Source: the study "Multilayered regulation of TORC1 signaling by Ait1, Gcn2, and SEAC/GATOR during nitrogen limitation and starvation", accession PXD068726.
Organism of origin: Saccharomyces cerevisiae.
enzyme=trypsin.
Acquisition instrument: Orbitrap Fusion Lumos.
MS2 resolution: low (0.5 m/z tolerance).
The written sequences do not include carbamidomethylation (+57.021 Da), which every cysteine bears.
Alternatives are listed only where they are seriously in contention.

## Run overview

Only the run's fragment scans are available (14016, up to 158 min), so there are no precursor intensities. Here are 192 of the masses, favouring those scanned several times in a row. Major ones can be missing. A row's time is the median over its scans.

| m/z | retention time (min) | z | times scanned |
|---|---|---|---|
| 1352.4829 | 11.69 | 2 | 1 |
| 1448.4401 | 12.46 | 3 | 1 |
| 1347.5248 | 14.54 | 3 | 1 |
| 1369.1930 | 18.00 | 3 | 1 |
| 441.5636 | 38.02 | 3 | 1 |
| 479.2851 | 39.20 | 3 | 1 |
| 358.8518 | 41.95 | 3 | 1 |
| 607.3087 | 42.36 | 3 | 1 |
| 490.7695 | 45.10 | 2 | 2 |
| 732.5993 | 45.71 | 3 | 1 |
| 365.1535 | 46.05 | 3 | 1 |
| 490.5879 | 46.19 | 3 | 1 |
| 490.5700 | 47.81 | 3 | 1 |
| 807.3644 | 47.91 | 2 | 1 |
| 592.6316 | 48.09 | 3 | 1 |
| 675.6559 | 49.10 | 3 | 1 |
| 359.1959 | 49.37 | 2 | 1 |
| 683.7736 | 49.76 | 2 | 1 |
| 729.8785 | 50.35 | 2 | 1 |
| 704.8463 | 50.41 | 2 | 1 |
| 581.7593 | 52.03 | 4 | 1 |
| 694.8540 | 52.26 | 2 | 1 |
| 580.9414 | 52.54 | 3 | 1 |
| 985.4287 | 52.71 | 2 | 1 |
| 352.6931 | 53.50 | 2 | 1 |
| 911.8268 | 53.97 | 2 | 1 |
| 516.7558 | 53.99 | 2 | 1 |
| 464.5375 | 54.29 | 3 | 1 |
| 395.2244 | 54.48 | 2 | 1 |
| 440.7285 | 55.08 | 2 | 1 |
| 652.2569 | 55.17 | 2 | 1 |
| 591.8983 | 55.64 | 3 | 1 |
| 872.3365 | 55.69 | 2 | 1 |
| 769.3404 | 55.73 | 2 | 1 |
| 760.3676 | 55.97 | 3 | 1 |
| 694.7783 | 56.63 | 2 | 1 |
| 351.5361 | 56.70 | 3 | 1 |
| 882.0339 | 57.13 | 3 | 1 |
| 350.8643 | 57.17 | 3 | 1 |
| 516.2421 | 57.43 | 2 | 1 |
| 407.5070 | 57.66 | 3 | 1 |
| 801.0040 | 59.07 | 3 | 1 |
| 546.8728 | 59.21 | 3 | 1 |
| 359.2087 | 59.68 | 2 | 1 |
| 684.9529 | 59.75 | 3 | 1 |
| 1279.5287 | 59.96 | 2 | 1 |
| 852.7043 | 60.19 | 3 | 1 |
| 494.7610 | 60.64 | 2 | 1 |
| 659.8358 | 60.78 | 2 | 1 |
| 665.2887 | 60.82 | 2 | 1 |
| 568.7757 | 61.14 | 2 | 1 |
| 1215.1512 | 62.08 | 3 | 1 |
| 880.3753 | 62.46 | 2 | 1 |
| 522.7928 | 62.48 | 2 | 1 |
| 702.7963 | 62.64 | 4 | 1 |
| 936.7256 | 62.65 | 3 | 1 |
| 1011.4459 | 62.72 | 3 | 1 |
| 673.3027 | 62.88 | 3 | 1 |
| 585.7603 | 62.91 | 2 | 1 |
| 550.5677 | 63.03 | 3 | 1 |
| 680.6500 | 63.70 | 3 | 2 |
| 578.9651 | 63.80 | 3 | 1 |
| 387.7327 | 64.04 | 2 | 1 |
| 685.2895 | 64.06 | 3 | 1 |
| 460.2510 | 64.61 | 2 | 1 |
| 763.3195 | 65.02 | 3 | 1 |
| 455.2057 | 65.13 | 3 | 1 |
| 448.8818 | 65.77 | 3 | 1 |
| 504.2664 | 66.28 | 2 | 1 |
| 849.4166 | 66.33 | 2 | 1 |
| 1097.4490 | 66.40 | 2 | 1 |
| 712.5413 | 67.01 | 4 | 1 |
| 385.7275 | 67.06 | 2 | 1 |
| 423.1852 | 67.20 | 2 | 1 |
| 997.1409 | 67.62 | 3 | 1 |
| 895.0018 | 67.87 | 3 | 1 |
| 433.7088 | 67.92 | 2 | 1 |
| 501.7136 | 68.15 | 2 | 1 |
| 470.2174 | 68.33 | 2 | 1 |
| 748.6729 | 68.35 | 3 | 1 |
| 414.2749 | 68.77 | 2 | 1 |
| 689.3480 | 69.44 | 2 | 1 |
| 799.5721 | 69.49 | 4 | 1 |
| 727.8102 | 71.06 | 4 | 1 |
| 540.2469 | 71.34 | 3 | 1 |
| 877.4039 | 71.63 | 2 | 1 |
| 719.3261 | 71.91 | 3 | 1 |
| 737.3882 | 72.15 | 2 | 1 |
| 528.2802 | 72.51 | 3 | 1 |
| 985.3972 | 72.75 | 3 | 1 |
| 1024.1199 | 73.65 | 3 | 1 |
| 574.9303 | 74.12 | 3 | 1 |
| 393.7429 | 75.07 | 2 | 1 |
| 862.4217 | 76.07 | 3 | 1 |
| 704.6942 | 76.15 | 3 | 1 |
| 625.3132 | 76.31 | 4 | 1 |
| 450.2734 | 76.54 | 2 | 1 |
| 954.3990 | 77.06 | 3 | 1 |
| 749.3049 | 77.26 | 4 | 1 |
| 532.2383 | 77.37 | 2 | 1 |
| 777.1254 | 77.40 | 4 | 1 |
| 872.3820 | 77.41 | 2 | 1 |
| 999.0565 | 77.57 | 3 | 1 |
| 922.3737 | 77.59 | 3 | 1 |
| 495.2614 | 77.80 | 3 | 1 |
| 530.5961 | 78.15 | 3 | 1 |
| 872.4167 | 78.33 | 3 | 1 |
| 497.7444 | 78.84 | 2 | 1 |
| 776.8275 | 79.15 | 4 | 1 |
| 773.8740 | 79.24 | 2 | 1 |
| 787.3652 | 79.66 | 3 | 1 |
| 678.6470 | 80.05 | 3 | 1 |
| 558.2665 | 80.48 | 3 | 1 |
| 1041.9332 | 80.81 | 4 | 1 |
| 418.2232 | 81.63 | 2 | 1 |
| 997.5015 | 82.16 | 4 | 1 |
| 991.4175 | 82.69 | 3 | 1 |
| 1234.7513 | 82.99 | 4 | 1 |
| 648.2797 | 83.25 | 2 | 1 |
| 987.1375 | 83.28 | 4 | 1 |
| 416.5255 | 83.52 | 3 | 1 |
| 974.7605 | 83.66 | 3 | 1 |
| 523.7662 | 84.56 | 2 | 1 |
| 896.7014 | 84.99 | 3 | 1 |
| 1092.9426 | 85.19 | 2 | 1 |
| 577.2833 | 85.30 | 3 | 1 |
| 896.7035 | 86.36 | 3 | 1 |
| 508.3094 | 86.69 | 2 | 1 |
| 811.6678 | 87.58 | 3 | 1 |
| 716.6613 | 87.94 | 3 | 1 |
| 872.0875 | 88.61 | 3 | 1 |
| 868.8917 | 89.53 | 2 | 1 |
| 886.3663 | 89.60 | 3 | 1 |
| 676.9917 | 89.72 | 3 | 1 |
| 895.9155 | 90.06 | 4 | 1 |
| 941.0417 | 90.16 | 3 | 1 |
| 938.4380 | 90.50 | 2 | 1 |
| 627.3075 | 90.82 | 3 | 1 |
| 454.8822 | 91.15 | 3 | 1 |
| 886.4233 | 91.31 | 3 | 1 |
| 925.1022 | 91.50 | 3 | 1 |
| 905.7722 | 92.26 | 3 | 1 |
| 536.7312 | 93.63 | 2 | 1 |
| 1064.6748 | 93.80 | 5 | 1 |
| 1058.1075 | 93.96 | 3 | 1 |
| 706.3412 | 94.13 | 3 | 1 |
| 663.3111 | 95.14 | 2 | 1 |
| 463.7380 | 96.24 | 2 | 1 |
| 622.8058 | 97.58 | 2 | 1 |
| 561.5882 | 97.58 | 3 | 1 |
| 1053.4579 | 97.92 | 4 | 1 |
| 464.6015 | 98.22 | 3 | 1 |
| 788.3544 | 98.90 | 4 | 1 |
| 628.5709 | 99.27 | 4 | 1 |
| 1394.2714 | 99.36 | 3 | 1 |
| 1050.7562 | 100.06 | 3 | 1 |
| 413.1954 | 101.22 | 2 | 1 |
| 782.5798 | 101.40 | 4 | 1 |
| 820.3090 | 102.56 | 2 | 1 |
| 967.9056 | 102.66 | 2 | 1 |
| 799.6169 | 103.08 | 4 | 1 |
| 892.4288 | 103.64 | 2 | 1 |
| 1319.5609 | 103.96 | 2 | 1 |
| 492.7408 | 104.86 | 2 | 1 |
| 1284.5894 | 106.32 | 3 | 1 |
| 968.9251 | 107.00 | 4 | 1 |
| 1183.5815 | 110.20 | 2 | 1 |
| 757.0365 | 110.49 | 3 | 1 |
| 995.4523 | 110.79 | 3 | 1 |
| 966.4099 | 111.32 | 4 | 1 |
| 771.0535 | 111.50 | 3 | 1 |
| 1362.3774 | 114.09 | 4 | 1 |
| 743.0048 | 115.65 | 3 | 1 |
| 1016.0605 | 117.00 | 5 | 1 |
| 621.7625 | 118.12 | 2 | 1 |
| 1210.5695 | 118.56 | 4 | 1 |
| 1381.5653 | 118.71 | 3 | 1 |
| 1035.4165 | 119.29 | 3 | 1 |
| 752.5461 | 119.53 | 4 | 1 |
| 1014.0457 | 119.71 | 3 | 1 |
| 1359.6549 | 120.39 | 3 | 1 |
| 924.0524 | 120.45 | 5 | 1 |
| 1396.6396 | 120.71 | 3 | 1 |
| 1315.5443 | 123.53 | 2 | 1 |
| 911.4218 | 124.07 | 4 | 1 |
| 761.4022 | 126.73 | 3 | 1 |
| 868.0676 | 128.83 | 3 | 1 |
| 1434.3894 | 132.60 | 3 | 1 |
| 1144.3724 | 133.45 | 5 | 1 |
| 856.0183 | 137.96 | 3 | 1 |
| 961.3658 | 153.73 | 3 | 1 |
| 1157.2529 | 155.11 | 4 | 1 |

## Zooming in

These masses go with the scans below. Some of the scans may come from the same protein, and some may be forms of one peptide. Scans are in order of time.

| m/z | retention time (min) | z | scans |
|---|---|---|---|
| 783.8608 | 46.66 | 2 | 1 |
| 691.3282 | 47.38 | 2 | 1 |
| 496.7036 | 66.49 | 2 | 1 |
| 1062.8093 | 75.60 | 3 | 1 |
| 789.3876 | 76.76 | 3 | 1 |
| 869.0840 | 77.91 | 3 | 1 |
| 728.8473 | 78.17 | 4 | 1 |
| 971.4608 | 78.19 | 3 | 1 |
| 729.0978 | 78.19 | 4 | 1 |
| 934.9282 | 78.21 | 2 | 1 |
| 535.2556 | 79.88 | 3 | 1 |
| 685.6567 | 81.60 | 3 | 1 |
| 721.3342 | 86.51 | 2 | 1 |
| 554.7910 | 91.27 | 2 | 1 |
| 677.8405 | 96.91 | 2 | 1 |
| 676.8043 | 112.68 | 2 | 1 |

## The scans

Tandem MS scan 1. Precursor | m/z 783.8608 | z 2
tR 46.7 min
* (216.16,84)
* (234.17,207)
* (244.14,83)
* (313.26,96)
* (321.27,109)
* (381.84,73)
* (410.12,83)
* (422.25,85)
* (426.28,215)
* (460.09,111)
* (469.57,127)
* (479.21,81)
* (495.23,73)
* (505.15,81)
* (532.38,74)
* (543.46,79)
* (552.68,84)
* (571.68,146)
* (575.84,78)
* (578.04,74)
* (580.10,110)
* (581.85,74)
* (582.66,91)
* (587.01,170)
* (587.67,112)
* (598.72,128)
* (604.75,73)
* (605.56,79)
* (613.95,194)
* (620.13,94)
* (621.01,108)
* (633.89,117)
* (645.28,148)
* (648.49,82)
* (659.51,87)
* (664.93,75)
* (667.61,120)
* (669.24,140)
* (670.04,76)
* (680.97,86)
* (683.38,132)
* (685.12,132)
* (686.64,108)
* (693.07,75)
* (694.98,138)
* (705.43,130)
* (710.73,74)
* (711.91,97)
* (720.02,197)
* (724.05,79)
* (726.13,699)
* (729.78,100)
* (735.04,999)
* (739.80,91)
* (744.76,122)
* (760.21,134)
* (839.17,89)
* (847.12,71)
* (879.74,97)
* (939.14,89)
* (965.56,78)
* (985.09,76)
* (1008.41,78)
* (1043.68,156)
Fragment ions: 234.17 y2 +SK; 321.27 y3 +S; 495.23 y5 +SS; 669.24 y7 +SS; 1043.68 y11; 244.14 b2 +RS; 313.26 b3-H3PO4; 426.28 b4-H3PO4; 216.16 a2 or y2-H2O; 735.04 p-H3PO4++
Interpretation: RSS[+79.9663]ISSTVSSSSSSK (low, 55%); or RS[+79.9663]SISSTVSSSSSSK (very low, 30%); or RSSISS[+79.9663]TVSSSSSSK (very low, 5%); or RSSIS[+79.9663]STVSSSSSSK (very low, 5%)

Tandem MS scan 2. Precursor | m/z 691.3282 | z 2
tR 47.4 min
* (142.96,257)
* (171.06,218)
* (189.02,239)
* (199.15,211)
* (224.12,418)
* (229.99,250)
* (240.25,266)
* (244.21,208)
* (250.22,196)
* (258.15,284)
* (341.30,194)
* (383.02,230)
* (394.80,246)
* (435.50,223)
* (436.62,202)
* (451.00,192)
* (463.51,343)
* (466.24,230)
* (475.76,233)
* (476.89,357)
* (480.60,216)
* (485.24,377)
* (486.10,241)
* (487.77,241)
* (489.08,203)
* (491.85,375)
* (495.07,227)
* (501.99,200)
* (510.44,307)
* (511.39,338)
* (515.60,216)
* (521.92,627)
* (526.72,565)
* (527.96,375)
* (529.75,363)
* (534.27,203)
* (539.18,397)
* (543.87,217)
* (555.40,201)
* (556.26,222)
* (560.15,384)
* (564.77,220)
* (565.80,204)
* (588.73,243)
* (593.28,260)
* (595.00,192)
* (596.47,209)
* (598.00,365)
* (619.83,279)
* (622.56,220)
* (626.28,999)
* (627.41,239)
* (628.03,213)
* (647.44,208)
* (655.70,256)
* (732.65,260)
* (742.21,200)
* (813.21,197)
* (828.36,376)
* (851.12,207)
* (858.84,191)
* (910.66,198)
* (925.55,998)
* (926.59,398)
Fragment ions: 244.21 y2 +PK; 626.28 y5 +PER; 828.36 y7 +TT; 925.55 y8 +P; 463.51 y8++; 189.02 b2 +TS; 171.06 b2-H2O; 258.15 b3-H2O; 627.41 y5 iso1; 926.59 y8 iso1
Interpretation: TSST[+79.9663]PTTPERPK (low, 45%); or TSS[+79.9663]TPTTPERPK (very low, 30%); or TS[+79.9663]STPTTPERPK (very low, 15%); or T[+79.9663]SSTPTTPERPK (very low, 10%)

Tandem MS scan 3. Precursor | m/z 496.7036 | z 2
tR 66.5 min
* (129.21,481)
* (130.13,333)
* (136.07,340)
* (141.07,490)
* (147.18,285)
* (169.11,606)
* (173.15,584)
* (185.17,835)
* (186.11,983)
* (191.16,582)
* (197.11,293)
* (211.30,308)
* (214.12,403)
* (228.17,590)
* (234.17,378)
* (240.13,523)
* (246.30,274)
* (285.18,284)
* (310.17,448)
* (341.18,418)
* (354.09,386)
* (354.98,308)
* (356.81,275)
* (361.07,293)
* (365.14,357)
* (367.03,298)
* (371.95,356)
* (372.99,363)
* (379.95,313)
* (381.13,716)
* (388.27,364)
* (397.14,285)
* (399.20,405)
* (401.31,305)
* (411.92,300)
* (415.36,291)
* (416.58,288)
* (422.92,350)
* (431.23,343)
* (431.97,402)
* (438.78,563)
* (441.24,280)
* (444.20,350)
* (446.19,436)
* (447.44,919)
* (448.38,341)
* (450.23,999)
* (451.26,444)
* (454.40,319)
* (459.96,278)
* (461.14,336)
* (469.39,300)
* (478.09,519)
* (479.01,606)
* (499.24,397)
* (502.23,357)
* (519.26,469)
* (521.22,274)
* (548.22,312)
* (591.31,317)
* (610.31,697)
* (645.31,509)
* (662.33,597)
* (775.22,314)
Fragment ions: 147.18 y1 +K; 234.17 y2 +S; 381.13 y3 +F; 548.22 y4 +S[+79.9663]; 186.11 b2 +AN; 285.18 b3 +V; 450.23 y4-H3PO4; 610.31 y5-H3PO4; 447.44 p-H3PO4++
Interpretation: ANVCS[+79.9663]FSK (fairly high, 95%)

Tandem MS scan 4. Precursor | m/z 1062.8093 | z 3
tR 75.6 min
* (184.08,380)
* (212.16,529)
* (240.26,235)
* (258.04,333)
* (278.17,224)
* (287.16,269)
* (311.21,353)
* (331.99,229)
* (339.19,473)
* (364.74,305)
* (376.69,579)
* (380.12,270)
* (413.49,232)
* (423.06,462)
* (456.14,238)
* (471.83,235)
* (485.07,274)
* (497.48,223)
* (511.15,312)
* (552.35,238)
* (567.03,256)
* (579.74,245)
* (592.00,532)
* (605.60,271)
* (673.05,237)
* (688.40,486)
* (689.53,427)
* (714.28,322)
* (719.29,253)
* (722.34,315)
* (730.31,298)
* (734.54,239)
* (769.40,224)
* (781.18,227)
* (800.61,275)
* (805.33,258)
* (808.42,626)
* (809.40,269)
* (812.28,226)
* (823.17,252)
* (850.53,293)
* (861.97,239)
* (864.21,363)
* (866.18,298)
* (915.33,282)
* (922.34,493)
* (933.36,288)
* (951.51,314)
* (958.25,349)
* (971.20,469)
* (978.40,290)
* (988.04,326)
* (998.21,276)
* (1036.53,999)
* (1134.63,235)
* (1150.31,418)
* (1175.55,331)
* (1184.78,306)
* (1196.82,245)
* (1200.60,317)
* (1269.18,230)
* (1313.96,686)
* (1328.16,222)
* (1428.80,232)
Fragment ions: 592.00 y5; 808.42 y7 +TD; 922.34 y8 +N; 1036.53 y9 +N; 1150.31 y10 +N; 1428.80 y12 +N[+0.9840]Y; 1200.60 y22++; 258.04 b3 +LGS; 722.34 b16++; 823.17 b18++ +NS; 240.26 b3-H2O; 311.21 b4-H2O; 769.40 b9-H2O; 809.40 y7 iso1
Interpretation: LGSAVASNSGISSTPNNSNN[+0.9840]YNNNTDSENSR (very low, 30%); or LGSAVASNSGISSTPNN[+0.9840]SNNYNNNTDSENSR (very low, 20%); or LGSAVASNSGISSTPNNSN[+0.9840]NYNNNTDSENSR (very low, 15%); or LGSAVASNSGISSTPN[+0.9840]NSNNYNNNTDSENSR (very low, 10%); or other (very low, 25%)

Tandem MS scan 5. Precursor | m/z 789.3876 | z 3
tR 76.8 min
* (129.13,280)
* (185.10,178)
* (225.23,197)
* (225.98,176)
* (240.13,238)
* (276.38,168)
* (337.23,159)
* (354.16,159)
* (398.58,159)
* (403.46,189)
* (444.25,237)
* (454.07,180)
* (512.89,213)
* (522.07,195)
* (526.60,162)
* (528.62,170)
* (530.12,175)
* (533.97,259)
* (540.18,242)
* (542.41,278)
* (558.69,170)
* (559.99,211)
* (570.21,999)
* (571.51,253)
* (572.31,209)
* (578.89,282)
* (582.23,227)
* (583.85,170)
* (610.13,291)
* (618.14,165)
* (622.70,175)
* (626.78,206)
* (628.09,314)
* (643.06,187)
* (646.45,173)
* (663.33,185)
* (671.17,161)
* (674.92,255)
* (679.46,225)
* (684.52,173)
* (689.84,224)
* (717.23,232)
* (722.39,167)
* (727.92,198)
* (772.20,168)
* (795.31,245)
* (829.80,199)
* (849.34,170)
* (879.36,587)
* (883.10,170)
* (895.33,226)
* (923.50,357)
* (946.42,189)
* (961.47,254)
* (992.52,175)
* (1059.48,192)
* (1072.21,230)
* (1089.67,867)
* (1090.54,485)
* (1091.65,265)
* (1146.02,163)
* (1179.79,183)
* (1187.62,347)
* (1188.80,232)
Fragment ions: 542.41 y4; 1187.62 y10; 722.39 y12++ +QQ; 570.21 b5; 795.31 b7 +PQ; 923.50 b8 +Q; 526.60 b9++ +Q; 1179.79 b10 +Q; 444.25 y4-H3PO4; 879.36 y8-H3PO4; 992.52 y9-H3PO4; 1089.67 y10-H3PO4; 337.23 b3-H2O; 129.13 a1; 1188.80 y10 iso1
Interpretation: RPTSQPQQQQPLYNASLSS[+79.9663]R (low, 50%); or RPTSQPQQQQPLYNASLS[+79.9663]SR (very low, 25%); or RPTSQPQQQQPLYNAS[+79.9663]LSSR (very low, 10%)

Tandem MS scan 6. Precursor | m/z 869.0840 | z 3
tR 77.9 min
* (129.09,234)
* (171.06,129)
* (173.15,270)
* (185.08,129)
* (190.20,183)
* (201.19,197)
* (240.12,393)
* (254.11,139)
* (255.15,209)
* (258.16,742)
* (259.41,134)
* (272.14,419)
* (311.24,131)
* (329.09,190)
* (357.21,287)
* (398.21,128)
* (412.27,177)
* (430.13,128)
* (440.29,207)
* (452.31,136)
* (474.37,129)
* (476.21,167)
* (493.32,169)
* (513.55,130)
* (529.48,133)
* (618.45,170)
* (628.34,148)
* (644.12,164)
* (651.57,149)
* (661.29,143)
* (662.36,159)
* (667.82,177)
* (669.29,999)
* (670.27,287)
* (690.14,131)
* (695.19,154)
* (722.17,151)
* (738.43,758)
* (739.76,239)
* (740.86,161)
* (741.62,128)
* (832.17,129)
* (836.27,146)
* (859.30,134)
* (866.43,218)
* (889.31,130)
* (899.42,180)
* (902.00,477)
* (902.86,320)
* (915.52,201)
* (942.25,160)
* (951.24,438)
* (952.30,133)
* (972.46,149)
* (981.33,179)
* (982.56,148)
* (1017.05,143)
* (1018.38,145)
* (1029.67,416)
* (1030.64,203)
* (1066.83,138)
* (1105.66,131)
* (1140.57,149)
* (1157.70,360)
Fragment ions: 272.14 y2 +PR; 669.29 y6; 836.27 y7 +S[+79.9663]; 859.30 y15++; 951.24 y17++ +PS; 476.21 b5; 889.31 b10; 739.76 b16++; 254.11 y2-H2O; 255.15 y2-NH3; 738.43 y7-H3PO4; 866.43 y8-H3PO4; 1157.70 y10-H3PO4; 258.16 b3-H2O; 357.21 b4-H2O; 902.00 y17-H3PO4++ or y16++; 1029.67 y9-H3PO4 or y19++; 670.27 y6 iso1
Interpretation: SSTVTAGTPSSSSSIQYKS[+79.9663]PSNVPR (fairly high, 90%); or SSTVTAGTPSSSSSIQYKSPS[+79.9663]NVPR (very low, 10%)

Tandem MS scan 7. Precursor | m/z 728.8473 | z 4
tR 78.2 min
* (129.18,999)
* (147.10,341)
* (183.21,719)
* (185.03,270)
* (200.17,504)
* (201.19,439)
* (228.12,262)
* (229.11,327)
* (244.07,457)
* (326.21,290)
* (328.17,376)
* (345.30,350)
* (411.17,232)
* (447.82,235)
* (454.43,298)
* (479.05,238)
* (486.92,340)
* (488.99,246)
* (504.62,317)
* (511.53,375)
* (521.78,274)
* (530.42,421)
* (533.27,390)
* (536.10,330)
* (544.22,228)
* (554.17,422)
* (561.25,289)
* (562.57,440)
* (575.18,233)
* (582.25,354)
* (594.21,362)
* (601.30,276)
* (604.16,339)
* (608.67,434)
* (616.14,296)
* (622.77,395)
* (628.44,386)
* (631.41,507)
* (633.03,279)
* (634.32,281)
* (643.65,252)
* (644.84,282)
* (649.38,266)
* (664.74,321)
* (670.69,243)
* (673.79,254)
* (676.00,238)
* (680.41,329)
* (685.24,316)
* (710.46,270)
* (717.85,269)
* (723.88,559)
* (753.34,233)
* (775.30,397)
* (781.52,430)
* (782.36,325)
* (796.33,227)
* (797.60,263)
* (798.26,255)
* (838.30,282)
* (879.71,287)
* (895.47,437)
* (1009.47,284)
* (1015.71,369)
Fragment ions: 147.10 y1 +K; 244.07 y2 +P; 345.30 y3 +T; 775.30 y7; 554.17 y14+++; 228.12 b2 +QV; 685.24 b13++; 796.33 b8-NH3; 676.00 b13-H2O++; 200.17 a2
Interpretation: QVGSSKPEVIDLDTES[+79.9663]DQESTNKTPK (low, 60%); or QVGSSKPEVIDLDTESDQEST[+79.9663]NKTPK (very low, 5%); or QVGSSKPEVIDLDT[+79.9663]ESDQESTNKTPK (very low, 5%); or QVGSSKPEVIDLDTESDQES[+79.9663]TNKTPK (very low, 5%); or other (very low, 25%)

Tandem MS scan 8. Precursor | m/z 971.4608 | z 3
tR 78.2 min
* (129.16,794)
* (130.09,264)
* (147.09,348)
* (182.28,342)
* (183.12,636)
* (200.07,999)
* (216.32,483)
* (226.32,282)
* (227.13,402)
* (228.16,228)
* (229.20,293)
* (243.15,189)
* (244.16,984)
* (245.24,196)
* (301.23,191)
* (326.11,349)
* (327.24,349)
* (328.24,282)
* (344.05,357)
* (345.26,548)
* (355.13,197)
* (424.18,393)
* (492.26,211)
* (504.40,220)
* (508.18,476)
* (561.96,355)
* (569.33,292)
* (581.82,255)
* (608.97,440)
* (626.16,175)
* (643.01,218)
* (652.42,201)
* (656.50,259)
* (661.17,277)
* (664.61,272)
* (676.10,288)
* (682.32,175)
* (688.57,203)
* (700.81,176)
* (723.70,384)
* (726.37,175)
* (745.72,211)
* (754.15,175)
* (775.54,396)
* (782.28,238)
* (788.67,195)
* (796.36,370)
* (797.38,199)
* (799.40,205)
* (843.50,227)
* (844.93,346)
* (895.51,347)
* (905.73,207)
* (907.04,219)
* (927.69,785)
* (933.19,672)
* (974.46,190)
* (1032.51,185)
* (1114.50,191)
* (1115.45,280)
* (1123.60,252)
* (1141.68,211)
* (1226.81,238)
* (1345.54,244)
Fragment ions: 147.09 y1 +K; 244.16 y2 +P; 345.26 y3 +T; 688.57 y6 +TNK; 1032.51 y9 +QES; 682.32 y12++ +ESD; 1123.60 y20++; 129.16 y1-H2O; 1345.54 y12-H2O; 355.13 b4-NH3; 974.46 b9-H2O; 504.40 b10-H3PO4++; 561.96 b11-H3PO4++; 676.10 b13-H3PO4++; 726.37 b14-H3PO4++; 200.07 a2; 569.33 b6-H3PO4 or y5-H2O; 775.54 y7 or b14++; 1114.50 b21-H3PO4++ or y20-H2O++
Interpretation: QVGSS[+79.9663]KPEVIDLDTESDQESTNKTPK (low, 55%); or QVGSSKPEVIDLDT[+79.9663]ESDQESTNKTPK (very low, 30%); or QVGSSKPEVIDLDTES[+79.9663]DQESTNKTPK (very low, 15%)

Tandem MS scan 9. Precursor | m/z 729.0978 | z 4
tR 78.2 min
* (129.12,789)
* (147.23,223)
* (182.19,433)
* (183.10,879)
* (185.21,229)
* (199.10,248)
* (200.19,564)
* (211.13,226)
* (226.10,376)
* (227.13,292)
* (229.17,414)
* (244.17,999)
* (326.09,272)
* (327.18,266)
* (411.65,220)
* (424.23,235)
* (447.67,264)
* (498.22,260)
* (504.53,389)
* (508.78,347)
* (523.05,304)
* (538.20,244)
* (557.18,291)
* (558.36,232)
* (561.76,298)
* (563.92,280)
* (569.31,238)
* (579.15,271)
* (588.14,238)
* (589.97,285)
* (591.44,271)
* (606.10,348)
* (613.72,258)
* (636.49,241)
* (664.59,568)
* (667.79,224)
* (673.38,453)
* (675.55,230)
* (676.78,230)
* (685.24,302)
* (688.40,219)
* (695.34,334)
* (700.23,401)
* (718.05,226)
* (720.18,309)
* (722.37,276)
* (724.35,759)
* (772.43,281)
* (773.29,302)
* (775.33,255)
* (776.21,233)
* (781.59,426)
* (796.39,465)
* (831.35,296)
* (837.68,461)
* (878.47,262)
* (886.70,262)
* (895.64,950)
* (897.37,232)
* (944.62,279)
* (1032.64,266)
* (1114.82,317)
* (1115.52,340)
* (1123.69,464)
Fragment ions: 147.23 y1 +K; 244.17 y2 +P; 688.40 y6; 775.33 y7 +S; 1032.64 y9 +QE; 722.37 y12++ +ES[+79.9663]D; 773.29 y13++ +T; 944.62 y16++ +DLD; 667.79 y17+++ +I; 685.24 b13++; 129.12 y1-H2O; 226.10 y2-H2O; 781.59 y14-H3PO4++; 211.13 b2-NH3; 200.19 a2; 569.31 b6-H2O or y5-H2O; 724.35 p-H2O++++
Interpretation: QVGSSKPEVIDLDTES[+79.9663]DQESTNKTPK as its M+1 isotope (medium, 75%); or QVGSSKPEVIDLDTESDQESTNKT[+79.9663]PK as its M+1 isotope (very low, 5%); or QVGSSKPEVIDLDTESDQES[+79.9663]TNKTPK as its M+1 isotope (very low, 5%)

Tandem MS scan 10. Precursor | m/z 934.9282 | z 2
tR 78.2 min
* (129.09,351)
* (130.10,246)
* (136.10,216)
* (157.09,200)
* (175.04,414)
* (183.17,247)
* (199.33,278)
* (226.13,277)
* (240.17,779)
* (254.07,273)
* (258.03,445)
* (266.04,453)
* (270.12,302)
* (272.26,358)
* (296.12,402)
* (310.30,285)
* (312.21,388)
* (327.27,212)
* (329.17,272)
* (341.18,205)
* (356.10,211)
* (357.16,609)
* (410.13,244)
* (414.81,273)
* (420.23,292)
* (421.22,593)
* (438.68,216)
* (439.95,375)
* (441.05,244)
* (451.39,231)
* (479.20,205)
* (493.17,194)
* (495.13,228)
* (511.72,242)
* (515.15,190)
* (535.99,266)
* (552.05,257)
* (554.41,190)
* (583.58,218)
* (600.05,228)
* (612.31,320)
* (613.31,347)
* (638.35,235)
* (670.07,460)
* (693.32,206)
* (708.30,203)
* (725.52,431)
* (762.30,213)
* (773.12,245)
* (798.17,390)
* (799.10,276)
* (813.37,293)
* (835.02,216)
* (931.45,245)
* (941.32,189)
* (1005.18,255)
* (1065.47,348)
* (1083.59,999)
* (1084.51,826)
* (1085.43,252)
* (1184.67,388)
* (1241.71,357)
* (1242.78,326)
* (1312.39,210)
Fragment ions: 310.30 y2 +YK; 638.35 y5 +SIQ; 725.52 y6 +S; 1083.59 y10; 1184.67 y11 +T; 1241.71 y12 +G; 175.04 b2 +SS; 356.10 b3 +T[+79.9663]; 129.09 y1-H2O; 420.23 y3-H2O; 157.09 b2-H2O; 357.16 b4-H3PO4; 136.10 Imm-Y; 1084.51 y10 iso1; 1242.78 y12 iso1
Interpretation: SST[+79.9663]VTAGTPSSSSSIQYK as its M+1 isotope (low, 45%); or SSTVT[+79.9663]AGTPSSSSSIQYK as its M+1 isotope (very low, 35%); or SS[+79.9663]TVTAGTPSSSSSIQYK as its M+1 isotope (very low, 5%)

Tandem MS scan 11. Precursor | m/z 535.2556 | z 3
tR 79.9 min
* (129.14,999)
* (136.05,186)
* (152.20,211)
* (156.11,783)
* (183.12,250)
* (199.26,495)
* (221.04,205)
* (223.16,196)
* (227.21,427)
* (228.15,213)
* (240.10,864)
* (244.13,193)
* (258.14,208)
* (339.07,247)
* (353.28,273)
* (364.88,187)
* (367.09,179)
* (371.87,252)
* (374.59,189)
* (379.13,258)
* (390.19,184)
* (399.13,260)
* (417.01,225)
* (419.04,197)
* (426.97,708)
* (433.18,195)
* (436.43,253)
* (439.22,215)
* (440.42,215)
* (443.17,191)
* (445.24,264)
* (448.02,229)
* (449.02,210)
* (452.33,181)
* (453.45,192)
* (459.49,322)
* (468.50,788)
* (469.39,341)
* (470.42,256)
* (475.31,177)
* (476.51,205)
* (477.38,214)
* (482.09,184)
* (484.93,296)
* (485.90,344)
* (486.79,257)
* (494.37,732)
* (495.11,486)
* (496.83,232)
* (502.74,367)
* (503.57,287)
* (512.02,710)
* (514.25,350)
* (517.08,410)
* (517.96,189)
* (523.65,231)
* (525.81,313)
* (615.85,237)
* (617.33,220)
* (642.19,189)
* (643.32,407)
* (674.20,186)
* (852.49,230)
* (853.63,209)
Fragment ions: 156.11 y1 +H; 399.13 y3 +NE; 514.25 y4 +D; 642.19 y5 +K; 852.49 y7 +PI; 426.97 y7++; 517.08 y8++ +T[+79.9663]; 617.33 y10++ +IS; 674.20 y11++ +L; 258.14 b2 +EQ; 482.09 b8++; 468.50 y8-H3PO4++; 512.02 y9-H3PO4++; 240.10 b2-H2O; 353.28 b3-H2O; 496.83 b9-H3PO4++; 502.74 p-H3PO4+++
Interpretation: EQLIST[+79.9663]PIKDNEH (medium, 75%); or EQLIS[+79.9663]TPIKDNEH (very low, 25%)

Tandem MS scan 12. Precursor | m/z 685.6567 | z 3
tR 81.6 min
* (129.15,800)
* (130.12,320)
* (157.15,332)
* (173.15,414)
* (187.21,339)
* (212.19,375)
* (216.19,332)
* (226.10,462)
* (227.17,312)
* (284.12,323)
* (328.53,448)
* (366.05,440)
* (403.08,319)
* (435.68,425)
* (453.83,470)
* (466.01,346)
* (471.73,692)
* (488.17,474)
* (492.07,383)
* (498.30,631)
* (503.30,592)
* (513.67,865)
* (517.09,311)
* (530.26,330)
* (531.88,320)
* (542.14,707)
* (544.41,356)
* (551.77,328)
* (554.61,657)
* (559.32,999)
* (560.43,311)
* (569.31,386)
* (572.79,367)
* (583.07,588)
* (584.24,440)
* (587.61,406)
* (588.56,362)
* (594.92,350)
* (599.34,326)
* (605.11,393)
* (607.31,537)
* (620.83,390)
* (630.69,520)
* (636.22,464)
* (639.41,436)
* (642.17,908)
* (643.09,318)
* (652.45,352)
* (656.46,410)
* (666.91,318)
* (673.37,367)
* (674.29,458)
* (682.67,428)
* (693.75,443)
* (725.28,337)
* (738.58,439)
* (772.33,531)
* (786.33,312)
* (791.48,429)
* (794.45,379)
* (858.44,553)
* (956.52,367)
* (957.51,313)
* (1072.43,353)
Fragment ions: 956.52 y8; 673.37 b6; 772.33 b7 +V; 858.44 y8-H3PO4; 559.32 y5 or b5
Interpretation: KM[+15.9949]PVSNVIDVSET[+79.9663]PEGEK (medium, 80%); or KM[+15.9949]PVSNVIDVS[+79.9663]ETPEGEK (very low, 5%)

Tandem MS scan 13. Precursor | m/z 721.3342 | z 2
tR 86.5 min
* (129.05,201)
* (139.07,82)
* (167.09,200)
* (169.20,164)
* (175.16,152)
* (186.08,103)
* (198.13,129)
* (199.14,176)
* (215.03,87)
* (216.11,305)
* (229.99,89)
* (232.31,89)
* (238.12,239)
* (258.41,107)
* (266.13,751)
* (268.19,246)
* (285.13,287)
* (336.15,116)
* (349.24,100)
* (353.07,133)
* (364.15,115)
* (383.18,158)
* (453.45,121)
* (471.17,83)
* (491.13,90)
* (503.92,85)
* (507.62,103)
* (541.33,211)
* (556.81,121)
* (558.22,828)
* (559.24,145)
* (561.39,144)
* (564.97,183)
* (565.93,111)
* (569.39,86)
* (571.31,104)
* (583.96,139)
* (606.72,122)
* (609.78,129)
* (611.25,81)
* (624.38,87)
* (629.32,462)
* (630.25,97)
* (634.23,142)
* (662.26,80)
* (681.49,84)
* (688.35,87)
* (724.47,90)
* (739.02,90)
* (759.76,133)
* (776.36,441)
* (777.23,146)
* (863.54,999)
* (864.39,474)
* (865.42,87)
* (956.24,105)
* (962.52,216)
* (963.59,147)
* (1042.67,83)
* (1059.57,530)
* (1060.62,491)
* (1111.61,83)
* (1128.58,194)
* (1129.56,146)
Fragment ions: 175.16 y1 +R; 558.22 y5; 629.32 y6 +A; 776.36 y7 +F; 863.54 y8 +S; 962.52 y9 +V; 1059.57 y10 +P; 216.11 b2 +SQ; 383.18 b3 +S[+79.9663]; 541.33 y5-NH3; 1128.58 y11-H3PO4; 564.97 y11-H3PO4++; 198.13 b2-H2O; 199.14 b2-NH3; 285.13 b3-H3PO4; 559.24 y5 iso1; 630.25 y6 iso1; 777.23 y7 iso1; 864.39 y8 iso1; 963.59 y9 iso1; 1129.56 y11-H3PO4 iso1
Interpretation: SQS[+79.9663]PVSFAPTQGR (high, 99%)

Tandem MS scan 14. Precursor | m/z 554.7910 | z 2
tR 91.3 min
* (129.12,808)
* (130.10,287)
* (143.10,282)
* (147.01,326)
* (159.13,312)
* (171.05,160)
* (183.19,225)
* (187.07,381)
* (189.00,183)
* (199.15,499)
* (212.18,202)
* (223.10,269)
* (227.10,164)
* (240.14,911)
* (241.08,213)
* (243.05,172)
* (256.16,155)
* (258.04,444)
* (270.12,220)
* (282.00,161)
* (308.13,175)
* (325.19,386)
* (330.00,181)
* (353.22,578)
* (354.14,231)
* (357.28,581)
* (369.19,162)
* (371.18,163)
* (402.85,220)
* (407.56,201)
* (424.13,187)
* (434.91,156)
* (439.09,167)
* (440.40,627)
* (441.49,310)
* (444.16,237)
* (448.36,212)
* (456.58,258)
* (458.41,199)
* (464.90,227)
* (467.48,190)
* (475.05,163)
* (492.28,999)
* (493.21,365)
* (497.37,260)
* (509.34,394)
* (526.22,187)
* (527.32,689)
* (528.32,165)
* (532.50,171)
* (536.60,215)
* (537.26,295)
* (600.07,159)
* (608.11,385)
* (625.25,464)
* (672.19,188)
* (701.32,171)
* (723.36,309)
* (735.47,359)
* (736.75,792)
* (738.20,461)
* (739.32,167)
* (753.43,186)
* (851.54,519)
Fragment ions: 147.01 y1 +K; 357.28 y3 +PI; 625.25 y5 +ST[+79.9663]; 738.20 y6 +I; 851.54 y7 +L; 258.04 b2 +EQ; 371.18 b3 +L; 129.12 y1-H2O; 243.05 y2-NH3; 527.32 y5-H3PO4; 753.43 y7-H3PO4; 240.14 b2-H2O; 353.22 b3-H2O; 528.32 y5-H3PO4 iso1; 739.32 y6 iso1
Interpretation: EQLIST[+79.9663]PIK (medium, 65%); or EQLIS[+79.9663]TPIK (very low, 35%)

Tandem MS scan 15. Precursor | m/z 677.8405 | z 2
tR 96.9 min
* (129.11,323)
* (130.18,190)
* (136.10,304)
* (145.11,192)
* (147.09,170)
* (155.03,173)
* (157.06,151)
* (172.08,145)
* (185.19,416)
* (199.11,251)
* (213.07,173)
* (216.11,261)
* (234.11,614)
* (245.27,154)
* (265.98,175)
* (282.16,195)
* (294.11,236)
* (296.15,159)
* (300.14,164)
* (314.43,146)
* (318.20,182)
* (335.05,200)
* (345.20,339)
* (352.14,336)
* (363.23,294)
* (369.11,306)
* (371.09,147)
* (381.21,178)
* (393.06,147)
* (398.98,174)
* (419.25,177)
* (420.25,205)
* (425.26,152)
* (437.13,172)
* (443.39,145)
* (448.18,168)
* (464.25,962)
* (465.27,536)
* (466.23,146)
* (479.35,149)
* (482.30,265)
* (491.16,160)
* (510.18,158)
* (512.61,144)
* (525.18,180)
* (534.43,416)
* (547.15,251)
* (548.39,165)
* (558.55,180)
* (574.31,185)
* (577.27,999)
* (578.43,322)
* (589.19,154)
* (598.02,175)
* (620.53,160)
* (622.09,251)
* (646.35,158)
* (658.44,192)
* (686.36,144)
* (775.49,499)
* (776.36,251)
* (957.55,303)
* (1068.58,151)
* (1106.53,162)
Fragment ions: 147.09 y1 +K; 234.11 y2 +S; 363.23 y3 +E; 464.25 y4 +T; 577.27 y5 +L; 775.49 y7 +VV; 172.08 b2 +GN; 300.14 b3 +Q; 129.11 y1-H2O; 216.11 y2-H2O; 345.20 y3-H2O; 658.44 y6-H2O; 957.55 y9-H3PO4; 155.03 b2-NH3; 282.16 b3-H2O; 369.11 b4-H3PO4; 482.30 b5-H3PO4; 578.43 y5 iso1; 776.36 y7 iso1
Interpretation: GNQS[+79.9663]LVVLTESK (high, 99%)

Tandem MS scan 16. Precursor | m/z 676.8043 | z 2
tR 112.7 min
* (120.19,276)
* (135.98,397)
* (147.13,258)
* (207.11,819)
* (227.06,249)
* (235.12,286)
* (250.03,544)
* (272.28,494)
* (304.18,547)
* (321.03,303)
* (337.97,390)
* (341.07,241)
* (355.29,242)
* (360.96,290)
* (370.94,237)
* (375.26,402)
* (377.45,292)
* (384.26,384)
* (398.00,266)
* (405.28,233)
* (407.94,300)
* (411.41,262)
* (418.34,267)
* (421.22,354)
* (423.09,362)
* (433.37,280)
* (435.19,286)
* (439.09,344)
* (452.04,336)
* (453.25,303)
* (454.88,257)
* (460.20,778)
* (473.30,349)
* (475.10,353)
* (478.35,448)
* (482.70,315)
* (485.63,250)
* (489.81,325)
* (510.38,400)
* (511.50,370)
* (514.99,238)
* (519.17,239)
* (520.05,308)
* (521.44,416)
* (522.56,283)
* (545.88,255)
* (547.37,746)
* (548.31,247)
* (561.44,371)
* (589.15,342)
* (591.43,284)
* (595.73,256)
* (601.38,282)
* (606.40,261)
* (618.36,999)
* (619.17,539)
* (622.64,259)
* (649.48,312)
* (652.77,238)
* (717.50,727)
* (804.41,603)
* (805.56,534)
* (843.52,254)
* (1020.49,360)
Fragment ions: 460.20 y4; 547.37 y5 +S; 618.36 y6 +A; 717.50 y7 +V; 804.41 y8 +S; 235.12 b2 +SF; 601.38 y6-NH3; 1020.49 y10-H3PO4; 304.18 b3-H3PO4; 207.11 a2; 120.19 Imm-F; 548.31 y5 iso1; 619.17 y6 iso1
Interpretation: SFS[+79.9663]FSVASPTSR (fairly high, 90%); or S[+79.9663]FSFSVASPTSR (very low, 10%)

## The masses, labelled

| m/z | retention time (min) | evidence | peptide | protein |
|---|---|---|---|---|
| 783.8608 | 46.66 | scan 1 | RSS[+79.9663]ISSTVSSSSSSK (site uncertain) | ALK1 |
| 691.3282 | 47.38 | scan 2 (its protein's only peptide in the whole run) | TSST[+79.9663]PTTPERPK (site uncertain) | RGD3 (rests on one peptide) |
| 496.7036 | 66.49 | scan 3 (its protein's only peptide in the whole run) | ANVCS[+79.9663]FSK | INP2 (rests on one peptide) |
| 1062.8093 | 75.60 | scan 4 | LGSAVASNSGISSTPNNSNN[+0.9840]YNNNTDSENSR (only a guess) | KIC1, if the peptide is right |
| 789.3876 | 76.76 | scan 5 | RPTSQPQQQQPLYNASLSS[+79.9663]R (site uncertain) | ALK1 |
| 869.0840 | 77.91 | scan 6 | SSTVTAGTPSSSSSIQYKS[+79.9663]PSNVPR (site uncertain) | KIC1 |
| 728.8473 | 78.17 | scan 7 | QVGSSKPEVIDLDTES[+79.9663]DQESTNKTPK (uncertain) | RFC1, if the peptide is right |
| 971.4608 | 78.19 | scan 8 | QVGSS[+79.9663]KPEVIDLDTESDQESTNKTPK (site uncertain) | RFC1 |
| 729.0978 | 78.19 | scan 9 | QVGSSKPEVIDLDTES[+79.9663]DQESTNKTPK as its M+1 isotope (site uncertain) | RFC1 |
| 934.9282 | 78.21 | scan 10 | SST[+79.9663]VTAGTPSSSSSIQYK as its M+1 isotope (site uncertain) | KIC1 |
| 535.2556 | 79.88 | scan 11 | EQLIST[+79.9663]PIKDNEH (site uncertain) | KIC1 |
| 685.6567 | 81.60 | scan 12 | KM[+15.9949]PVSNVIDVSET[+79.9663]PEGEK (site uncertain) | RFC1 |
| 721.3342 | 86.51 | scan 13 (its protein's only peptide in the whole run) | SQS[+79.9663]PVSFAPTQGR | USA1 (rests on one peptide) |
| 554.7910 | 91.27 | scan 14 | EQLIST[+79.9663]PIK (site uncertain) | KIC1 |
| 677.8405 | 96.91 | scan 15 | GNQS[+79.9663]LVVLTESK | ATR1 |
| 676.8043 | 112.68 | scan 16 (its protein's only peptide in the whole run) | SFS[+79.9663]FSVASPTSR (site uncertain) | TGL4 (rests on one peptide) |

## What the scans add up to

- Scans 1 and 5: 2 peptides of Serine/threonine-protein kinase Haspin homolog ALK1 (ALK1, P43633). These scans cover residues 236-270 of its 760 residues.
- Scans 6, 10, 11 and 14: 4 peptides of Serine/threonine-protein kinase KIC1 (KIC1, P38692). These scans cover residues 618-642 and 1068-1080 of its 1080 residues. Scan 4 may belong here too.
- Scans 8, 9 and 12: 2 peptides of Replication factor C subunit 1 (RFC1, P38630). These scans cover residues 25-68 of its 861 residues. Scan 7 may belong here too.